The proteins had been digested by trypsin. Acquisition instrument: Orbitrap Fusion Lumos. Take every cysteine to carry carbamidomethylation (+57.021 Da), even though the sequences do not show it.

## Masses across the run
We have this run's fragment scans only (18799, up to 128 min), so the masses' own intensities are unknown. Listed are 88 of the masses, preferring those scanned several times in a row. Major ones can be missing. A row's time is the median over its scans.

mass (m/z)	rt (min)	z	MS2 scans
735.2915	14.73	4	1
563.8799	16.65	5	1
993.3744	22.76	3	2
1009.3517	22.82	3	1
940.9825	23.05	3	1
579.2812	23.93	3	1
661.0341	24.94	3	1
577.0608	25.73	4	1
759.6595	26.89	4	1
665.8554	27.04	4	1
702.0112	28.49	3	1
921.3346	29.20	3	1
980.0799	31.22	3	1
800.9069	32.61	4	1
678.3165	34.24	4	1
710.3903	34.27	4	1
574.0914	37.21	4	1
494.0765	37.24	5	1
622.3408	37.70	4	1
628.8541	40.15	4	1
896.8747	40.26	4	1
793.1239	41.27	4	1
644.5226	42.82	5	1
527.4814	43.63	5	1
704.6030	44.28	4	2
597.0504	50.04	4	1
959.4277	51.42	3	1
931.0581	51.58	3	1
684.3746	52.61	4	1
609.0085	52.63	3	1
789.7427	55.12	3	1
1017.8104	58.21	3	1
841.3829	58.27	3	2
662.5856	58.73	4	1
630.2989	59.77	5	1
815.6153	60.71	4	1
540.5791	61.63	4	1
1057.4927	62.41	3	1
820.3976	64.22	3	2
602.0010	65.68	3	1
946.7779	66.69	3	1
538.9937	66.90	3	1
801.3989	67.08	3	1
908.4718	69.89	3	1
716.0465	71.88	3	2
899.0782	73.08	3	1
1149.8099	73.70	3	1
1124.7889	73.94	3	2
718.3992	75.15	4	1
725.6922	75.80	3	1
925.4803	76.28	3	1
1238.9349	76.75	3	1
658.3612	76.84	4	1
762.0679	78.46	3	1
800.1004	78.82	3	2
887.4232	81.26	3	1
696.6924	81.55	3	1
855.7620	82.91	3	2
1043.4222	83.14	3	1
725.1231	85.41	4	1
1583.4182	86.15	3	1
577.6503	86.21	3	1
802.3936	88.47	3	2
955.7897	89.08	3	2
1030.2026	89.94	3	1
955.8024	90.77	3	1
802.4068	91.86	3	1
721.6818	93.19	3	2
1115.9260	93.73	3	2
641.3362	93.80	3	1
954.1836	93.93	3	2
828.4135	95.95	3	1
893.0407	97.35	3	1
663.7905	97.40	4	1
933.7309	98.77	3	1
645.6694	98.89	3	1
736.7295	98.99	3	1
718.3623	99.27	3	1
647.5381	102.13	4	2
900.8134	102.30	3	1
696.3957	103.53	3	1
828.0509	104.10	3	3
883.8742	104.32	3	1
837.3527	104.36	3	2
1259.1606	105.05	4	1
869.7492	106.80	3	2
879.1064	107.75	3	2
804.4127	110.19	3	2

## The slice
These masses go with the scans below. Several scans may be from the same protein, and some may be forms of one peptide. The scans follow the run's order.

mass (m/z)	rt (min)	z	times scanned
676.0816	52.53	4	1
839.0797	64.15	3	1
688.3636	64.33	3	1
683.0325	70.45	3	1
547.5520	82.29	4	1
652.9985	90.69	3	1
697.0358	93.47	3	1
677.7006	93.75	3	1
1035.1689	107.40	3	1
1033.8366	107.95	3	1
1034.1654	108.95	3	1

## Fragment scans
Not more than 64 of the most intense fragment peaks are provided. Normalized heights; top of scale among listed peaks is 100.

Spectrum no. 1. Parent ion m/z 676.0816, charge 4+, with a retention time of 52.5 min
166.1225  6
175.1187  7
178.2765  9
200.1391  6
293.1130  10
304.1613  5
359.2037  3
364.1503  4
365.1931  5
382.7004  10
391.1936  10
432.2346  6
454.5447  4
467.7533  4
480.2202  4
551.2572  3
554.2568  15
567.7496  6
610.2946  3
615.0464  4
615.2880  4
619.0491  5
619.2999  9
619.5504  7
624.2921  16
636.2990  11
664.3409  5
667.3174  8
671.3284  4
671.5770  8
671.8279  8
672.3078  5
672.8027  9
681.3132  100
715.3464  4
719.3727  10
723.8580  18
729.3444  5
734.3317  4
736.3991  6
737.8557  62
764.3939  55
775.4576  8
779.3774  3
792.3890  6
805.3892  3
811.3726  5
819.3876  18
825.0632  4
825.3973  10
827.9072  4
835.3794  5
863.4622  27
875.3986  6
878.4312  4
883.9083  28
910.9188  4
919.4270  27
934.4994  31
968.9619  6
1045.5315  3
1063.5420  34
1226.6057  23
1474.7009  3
Top hit: no peptide assigned

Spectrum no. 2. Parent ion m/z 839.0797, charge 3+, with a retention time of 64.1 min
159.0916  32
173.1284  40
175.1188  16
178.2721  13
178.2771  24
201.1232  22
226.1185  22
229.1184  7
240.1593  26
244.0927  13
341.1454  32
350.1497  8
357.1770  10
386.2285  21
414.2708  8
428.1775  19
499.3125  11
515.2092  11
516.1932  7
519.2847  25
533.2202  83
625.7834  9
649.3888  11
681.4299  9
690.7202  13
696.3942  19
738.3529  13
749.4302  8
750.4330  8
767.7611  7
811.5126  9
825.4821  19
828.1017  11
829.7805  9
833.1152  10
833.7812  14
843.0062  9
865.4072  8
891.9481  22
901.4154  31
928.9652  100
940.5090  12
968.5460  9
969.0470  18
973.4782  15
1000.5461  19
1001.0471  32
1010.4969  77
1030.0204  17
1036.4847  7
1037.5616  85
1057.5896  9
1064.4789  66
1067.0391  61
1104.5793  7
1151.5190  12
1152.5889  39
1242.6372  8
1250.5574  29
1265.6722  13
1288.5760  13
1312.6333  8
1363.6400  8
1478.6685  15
Top hit: HLGQTSNYYWIDPDGSGPLGPLK (good, 90%)
Peak labels:
  414.2708 y4
  681.4299 y7
  825.4821 y9
  940.5090 y10
  1037.5616 y11
  519.2847 y11 2+
  1152.5889 y12
  1265.6722 y13
  738.3529 b7
  901.4154 b8
  1064.4789 b9
  1250.5574 b10
  625.7834 b10 2+
  1363.6400 b11
  1478.6685 b12
  1036.4847 a9
  159.0916 immonium W

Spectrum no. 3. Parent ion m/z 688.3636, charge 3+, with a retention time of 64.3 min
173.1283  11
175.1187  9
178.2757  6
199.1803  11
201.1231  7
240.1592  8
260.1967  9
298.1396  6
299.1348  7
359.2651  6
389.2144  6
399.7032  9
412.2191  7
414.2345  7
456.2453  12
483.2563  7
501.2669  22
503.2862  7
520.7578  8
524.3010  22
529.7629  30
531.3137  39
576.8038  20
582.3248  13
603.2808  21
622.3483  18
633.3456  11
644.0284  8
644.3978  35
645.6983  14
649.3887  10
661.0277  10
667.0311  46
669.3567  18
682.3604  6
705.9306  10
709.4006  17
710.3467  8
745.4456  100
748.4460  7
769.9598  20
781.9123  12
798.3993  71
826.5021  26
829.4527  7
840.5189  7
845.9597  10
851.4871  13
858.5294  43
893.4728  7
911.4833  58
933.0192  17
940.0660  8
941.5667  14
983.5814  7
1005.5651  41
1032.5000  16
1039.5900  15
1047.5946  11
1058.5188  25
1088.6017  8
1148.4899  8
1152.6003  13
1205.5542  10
Top hit: KGDLSPAELM[Oxidation]M[Oxidation]LTIGDVIK (firm, 99%)
Peak labels:
  260.1967 y2
  359.2651 y3
  531.3137 y5
  644.3978 y6
  745.4456 y7
  858.5294 y8
  1005.5651 y9
  503.2862 y9 2+
  1152.6003 y10
  576.8038 y10 2+
  633.3456 y11 2+
  781.9123 y14 2+
  414.2345 b4
  501.2669 b5
  669.3567 b7
  798.3993 b8
  399.7032 b8 2+
  911.4833 b9
  456.2453 b9 2+
  1058.5188 b10
  529.7629 b10 2+
  1205.5542 b11
  603.2808 b11 2+
  710.3467 b13 2+
  840.5189 y8-H2O
  941.5667 y9-CH4SO
  1088.6017 y10-CH4SO
  483.2563 b5-H2O
  893.4728 b9-H2O
  520.7578 b10-H2O 2+
  667.0311 parent-CH4SO 3+
  682.3604 parent-H2O 3+
  173.1283 LS-CO internal
  201.1231 LS internal
  298.1396 PAE internal

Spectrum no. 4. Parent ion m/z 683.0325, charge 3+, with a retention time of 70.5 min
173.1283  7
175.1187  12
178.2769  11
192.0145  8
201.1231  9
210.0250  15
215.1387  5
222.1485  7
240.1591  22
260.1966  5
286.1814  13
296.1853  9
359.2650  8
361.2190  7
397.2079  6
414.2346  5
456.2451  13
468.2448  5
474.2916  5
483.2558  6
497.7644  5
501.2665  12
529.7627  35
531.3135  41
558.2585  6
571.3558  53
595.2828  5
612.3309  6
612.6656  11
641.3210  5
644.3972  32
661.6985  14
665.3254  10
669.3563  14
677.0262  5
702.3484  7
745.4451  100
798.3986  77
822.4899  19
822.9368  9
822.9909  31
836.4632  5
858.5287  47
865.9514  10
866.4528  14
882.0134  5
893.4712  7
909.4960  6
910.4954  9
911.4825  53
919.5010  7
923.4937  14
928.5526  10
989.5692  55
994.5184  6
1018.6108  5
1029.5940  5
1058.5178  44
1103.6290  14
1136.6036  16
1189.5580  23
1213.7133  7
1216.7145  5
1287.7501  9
Against scan 3, the neutral mass is about 15.99 Da lighter. Recurring here: scan 3's b10, b10 2+, y2, y3, y5, y6, y7 and y8. Shifted by that mass, divided by the ion's charge: that scan's b11 to 1189.5580, b11 2+ to 595.2828, b13 2+ to 702.3484, y9 to 989.5692, y10 to 1136.6036.
Top hit: KGDLSPAELM[Oxidation]MLTIGDVIK (firm, 99%)
Peak labels:
  260.1966 y2
  359.2650 y3
  474.2916 y4
  531.3135 y5
  644.3972 y6
  745.4451 y7
  858.5287 y8
  989.5692 y9
  1136.6036 y10
  414.2346 b4
  501.2665 b5
  669.3563 b7
  798.3986 b8
  911.4825 b9
  456.2451 b9 2+
  1058.5178 b10
  529.7627 b10 2+
  1189.5580 b11
  595.2828 b11 2+
  702.3484 b13 2+
  397.2079 b4-NH3
  483.2558 b5-H2O
  893.4712 b9-H2O
  994.5184 b10-CH4SO
  661.6985 parent-CH4SO 3+
  677.0262 parent-H2O 3+
  173.1283 LS-CO internal
  201.1231 LS internal
  215.1387 LT internal
  558.2585 PAELM[Oxidation] internal

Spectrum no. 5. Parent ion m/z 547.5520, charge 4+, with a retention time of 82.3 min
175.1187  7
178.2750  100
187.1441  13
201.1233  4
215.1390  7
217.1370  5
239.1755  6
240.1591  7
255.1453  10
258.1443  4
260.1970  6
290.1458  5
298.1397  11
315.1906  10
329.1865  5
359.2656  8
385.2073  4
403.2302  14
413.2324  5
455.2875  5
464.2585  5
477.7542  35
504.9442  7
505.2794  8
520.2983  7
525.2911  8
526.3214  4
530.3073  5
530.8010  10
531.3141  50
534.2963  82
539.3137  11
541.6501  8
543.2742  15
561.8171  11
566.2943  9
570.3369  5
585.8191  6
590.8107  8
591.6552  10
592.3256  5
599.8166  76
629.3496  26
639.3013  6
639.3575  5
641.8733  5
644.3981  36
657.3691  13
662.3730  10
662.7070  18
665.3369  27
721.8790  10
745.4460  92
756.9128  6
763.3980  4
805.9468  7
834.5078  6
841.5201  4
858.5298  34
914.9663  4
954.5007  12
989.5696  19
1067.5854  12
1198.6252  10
Relative to scan 3, this peptide measures about 124.11 Da heavier. Shared peaks include scan 3's y2, y3, y5, y6, y7 and y8. Moved by the same mass, divided by the ion's charge: scan 3's b11 2+ to 665.3369 (b12 2+ here).
Top hit: RKGDLSPAELMMLTIGDVIK (firm, 99%)
Peak labels:
  260.1970 y2
  359.2656 y3
  531.3141 y5
  644.3981 y6
  745.4460 y7
  858.5298 y8
  989.5696 y9
  570.3369 b5
  657.3691 b6
  329.1865 b6 2+
  413.2324 b8 2+
  954.5007 b9
  477.7542 b9 2+
  1067.5854 b10
  534.2963 b10 2+
  1198.6252 b11
  599.8166 b11 2+
  665.3369 b12 2+
  721.8790 b13 2+
  914.9663 b17 2+
  756.9128 y14-H2O 2+
  639.3575 b6-H2O
  525.2911 b10-H2O 2+
  590.8107 b11-H2O 2+
  763.3980 b14-H2O 2+
  187.1441 LT-CO internal
  201.1233 LS internal
  215.1390 LT internal
  298.1397 PAE internal
  385.2073 IGDV internal

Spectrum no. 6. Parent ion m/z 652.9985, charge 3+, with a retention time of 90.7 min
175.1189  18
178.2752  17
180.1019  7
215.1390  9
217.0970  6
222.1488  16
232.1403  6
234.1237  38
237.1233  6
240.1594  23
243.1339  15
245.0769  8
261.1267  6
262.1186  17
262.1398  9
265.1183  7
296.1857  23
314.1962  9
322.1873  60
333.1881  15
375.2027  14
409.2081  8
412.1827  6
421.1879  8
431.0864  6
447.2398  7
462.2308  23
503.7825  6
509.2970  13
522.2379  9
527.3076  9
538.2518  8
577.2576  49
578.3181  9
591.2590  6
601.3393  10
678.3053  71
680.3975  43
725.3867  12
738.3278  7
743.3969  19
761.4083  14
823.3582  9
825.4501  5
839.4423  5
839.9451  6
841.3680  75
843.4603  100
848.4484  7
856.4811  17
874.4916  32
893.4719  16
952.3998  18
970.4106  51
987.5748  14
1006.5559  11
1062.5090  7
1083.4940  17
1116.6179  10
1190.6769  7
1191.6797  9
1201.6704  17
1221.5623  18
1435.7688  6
Top hit: unassigned

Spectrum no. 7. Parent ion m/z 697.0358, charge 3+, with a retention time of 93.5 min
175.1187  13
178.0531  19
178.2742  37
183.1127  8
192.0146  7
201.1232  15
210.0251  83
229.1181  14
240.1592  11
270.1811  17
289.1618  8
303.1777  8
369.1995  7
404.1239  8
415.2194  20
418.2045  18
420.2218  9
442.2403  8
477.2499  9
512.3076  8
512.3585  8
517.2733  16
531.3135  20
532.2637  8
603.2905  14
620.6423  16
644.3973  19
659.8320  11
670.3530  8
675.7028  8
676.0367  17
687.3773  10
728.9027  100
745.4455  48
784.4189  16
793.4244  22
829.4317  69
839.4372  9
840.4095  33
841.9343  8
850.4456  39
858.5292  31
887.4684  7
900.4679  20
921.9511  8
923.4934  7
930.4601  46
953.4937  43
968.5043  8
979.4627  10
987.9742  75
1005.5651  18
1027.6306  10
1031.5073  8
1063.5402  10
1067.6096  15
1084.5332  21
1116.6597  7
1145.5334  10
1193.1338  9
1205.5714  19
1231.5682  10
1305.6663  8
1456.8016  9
Top hit: unidentified

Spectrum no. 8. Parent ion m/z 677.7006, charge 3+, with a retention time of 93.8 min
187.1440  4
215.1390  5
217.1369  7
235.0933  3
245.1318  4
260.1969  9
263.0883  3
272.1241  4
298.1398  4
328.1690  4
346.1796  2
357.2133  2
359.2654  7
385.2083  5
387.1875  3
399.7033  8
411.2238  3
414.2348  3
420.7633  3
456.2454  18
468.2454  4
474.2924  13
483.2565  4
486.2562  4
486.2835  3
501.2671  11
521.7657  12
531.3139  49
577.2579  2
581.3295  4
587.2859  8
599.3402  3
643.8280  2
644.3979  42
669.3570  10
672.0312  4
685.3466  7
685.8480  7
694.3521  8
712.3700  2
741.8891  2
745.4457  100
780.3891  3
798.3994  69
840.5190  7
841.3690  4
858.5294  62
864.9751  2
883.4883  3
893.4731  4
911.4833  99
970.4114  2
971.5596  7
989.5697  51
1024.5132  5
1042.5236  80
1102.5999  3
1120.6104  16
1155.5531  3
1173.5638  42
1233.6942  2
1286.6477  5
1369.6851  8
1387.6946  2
Against scan 4, the neutral mass is about 16.00 Da lighter. Recurring here: scan 4's y2, y3, y4, y5, y6, y7, y8 and y9. Shifted by that mass, divided by the ion's charge: that scan's b10 to 1042.5236, b10 2+ to 521.7657, b11 to 1173.5638, b11 2+ to 587.2859, b13 2+ to 694.3521.
Top hit: KGDLSPAELMMLTIGDVIK (firm, 99%)
Peak labels:
  260.1969 y2
  359.2654 y3
  474.2924 y4
  531.3139 y5
  644.3979 y6
  745.4457 y7
  858.5294 y8
  989.5697 y9
  1120.6104 y10
  1233.6942 y11
  414.2348 b4
  501.2671 b5
  669.3570 b7
  798.3994 b8
  399.7033 b8 2+
  911.4833 b9
  456.2454 b9 2+
  1042.5236 b10
  521.7657 b10 2+
  1173.5638 b11
  587.2859 b11 2+
  1286.6477 b12
  643.8280 b12 2+
  1387.6946 b13
  694.3521 b13 2+
  840.5190 y8-H2O
  420.7633 y8-H2O 2+
  971.5596 y9-H2O
  486.2835 y9-H2O 2+
  1102.5999 y10-H2O
  483.2565 b5-H2O
  780.3891 b8-H2O
  893.4731 b9-H2O
  1024.5132 b10-H2O
  1155.5531 b11-H2O
  1369.6851 b13-H2O
  685.3466 b13-H2O 2+
  741.8891 b14-H2O 2+
  883.4883 a9
  672.0312 parent-NH3 3+
  187.1440 LT-CO internal
  215.1390 LT internal
  217.1369 LM-CO internal
  235.0933 MM-CO internal
  245.1318 LM internal
  263.0883 MM internal
  272.1241 GDV internal
  298.1398 PAE internal
  328.1690 MLT-H2O internal
  346.1796 MLT internal
  385.2083 IGDV internal
  387.1875 TIGD internal
  411.2238 PAEL internal
  685.8480 b13-H2O 2+ isotope

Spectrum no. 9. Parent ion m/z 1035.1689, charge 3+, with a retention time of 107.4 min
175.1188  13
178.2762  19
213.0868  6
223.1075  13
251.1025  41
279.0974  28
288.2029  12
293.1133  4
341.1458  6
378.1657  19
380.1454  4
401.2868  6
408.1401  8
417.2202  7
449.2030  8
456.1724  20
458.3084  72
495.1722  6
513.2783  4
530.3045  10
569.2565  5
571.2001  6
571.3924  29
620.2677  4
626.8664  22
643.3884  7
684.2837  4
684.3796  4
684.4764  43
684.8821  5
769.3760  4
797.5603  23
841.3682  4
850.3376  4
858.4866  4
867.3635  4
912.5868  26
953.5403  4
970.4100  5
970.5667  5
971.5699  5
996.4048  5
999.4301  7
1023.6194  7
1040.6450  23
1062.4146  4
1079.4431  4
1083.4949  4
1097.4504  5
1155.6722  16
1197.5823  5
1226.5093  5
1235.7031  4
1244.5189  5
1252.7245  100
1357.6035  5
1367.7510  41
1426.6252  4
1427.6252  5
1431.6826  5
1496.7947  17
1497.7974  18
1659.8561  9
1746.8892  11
Top hit: DYVANGGW[Trp->Kynurenin]ETFLSYEDPDQDILIGLLR (good, 85%)
Peak labels:
  175.1188 y1
  288.2029 y2
  401.2868 y3
  458.3084 y4
  571.3924 y5
  684.4764 y6
  797.5603 y7
  912.5868 y8
  1040.6450 y9
  1155.6722 y10
  1252.7245 y11
  626.8664 y11 2+
  1367.7510 y12
  684.3796 y12 2+
  1496.7947 y13
  1659.8561 y14
  1746.8892 y15
  279.0974 b2
  378.1657 b3
  449.2030 b4
  620.2677 b6
  867.3635 b8
  996.4048 b9
  1097.4504 b10
  1244.5189 b11
  1357.6035 b12
  1023.6194 y9-NH3
  1235.7031 y11-NH3
  850.3376 b8-NH3
  1079.4431 b10-H2O
  1226.5093 b11-H2O
  1426.6252 b13-H2O
  251.1025 a2
  213.0868 DP internal
  293.1133 YE internal
  341.1458 PDQ internal
  380.1454 SYE internal
  408.1401 YED internal
  456.1724 DPDQ internal
  495.1722 SYED internal
  569.2565 PDQDI internal
  684.8821 y12 2+ isotope
  1427.6252 b13-H2O isotope
  1497.7974 y13 isotope

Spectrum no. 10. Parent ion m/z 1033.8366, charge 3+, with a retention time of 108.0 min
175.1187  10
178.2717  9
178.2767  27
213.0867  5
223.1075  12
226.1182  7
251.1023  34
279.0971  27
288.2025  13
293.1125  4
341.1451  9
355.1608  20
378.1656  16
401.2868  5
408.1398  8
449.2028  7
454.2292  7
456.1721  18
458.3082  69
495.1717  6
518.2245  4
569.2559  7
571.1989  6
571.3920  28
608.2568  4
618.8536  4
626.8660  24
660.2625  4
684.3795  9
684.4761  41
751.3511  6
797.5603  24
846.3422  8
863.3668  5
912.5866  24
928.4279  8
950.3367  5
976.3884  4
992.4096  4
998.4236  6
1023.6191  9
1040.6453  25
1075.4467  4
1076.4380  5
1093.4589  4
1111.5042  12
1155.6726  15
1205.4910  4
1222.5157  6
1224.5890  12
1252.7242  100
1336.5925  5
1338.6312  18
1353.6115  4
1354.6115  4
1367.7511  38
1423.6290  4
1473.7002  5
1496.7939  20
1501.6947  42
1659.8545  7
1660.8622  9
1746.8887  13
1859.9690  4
Relative to scan 9, the neutral mass is about 4.00 Da lighter. The peaks in common include scan 9's y10, y11, y11 2+, y12, y12 2+, y13, y14 and y15. Shifted by that mass: scan 9's b8 to 863.3668, b9 to 992.4096, b10 to 1093.4589, b12 to 1353.6115.
Top hit: DYVANGGWETFLSYEDPDQDILIGLLR (firm, 99%)
Peak labels:
  175.1187 y1
  288.2025 y2
  401.2868 y3
  458.3082 y4
  571.3920 y5
  684.4761 y6
  797.5603 y7
  912.5866 y8
  1040.6453 y9
  1155.6726 y10
  1252.7242 y11
  626.8660 y11 2+
  1367.7511 y12
  684.3795 y12 2+
  1496.7939 y13
  1659.8545 y14
  1746.8887 y15
  1859.9690 y16
  279.0971 b2
  378.1656 b3
  449.2028 b4
  863.3668 b8
  992.4096 b9
  1093.4589 b10
  1353.6115 b12
  1023.6191 y9-NH3
  660.2625 b7-NH3
  846.3422 b8-NH3
  1075.4467 b10-H2O
  1076.4380 b10-NH3
  1222.5157 b11-H2O
  1336.5925 b12-NH3
  251.1023 a2
  213.0867 DP internal
  293.1125 YE internal
  341.1451 PDQ internal
  408.1398 YED internal
  456.1721 DPDQ internal
  495.1717 SYED internal
  569.2559 PDQDI internal
  1354.6115 b12 isotope
  1660.8622 y14 isotope

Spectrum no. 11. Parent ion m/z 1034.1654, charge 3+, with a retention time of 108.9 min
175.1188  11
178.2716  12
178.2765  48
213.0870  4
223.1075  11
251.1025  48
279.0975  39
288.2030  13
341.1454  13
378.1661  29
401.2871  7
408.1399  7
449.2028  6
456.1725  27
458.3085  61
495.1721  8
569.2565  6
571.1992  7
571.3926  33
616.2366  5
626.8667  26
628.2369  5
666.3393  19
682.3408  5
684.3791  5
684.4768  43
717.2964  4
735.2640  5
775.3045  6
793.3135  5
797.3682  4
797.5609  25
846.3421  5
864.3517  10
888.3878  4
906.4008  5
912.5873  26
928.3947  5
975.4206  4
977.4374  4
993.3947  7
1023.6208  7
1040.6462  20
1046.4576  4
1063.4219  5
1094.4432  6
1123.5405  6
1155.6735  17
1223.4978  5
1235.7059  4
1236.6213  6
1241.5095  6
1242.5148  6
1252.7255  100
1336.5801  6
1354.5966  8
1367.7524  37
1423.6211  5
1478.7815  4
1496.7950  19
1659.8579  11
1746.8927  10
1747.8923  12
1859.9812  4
Against scan 10, the neutral mass is about 0.99 Da heavier. The peaks in common include that scan's y11, y11 2+, y12, y12 2+, y13, y14, y15 and y16. Shifted by that mass: scan 10's b8 to 864.3517, b9 to 993.3947, b10 to 1094.4432, b12 to 1354.5966.
Top hit: DYVAN[Deamidated]GGWETFLSYEDPDQDILIGLLR (good, 95%)
Peak labels:
  175.1188 y1
  288.2030 y2
  401.2871 y3
  458.3085 y4
  571.3926 y5
  684.4768 y6
  797.5609 y7
  912.5873 y8
  1040.6462 y9
  1155.6735 y10
  1252.7255 y11
  626.8667 y11 2+
  1367.7524 y12
  684.3791 y12 2+
  1496.7950 y13
  1659.8579 y14
  1746.8927 y15
  1859.9812 y16
  279.0975 b2
  378.1661 b3
  449.2028 b4
  864.3517 b8
  993.3947 b9
  1094.4432 b10
  1241.5095 b11
  1354.5966 b12
  1023.6208 y9-NH3
  1235.7059 y11-NH3
  1478.7815 y13-H2O
  846.3421 b8-H2O
  1223.4978 b11-H2O
  1336.5801 b12-H2O
  1423.6211 b13-H2O
  251.1025 a2
  213.0870 DP internal
  341.1454 PDQ internal
  408.1399 YED internal
  456.1725 DPDQ internal
  495.1721 SYED internal
  569.2565 PDQDI internal
  682.3408 PDQDIL internal
  1242.5148 b11 isotope
  1747.8923 y15 isotope

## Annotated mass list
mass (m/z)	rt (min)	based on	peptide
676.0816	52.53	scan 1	not assigned
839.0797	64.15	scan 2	HLGQTSNYYWIDPDGSGPLGPLK
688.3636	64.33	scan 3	KGDLSPAELM[Oxidation]M[Oxidation]LTIGDVIK
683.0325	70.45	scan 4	KGDLSPAELM[Oxidation]MLTIGDVIK
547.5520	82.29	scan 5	RKGDLSPAELMMLTIGDVIK
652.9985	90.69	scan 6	not assigned
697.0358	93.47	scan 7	not assigned
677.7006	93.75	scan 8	KGDLSPAELMMLTIGDVIK
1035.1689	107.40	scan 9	DYVANGGW[Trp->Kynurenin]ETFLSYEDPDQDILIGLLR
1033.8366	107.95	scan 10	DYVANGGWETFLSYEDPDQDILIGLLR
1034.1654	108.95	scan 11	DYVAN[Deamidated]GGWETFLSYEDPDQDILIGLLR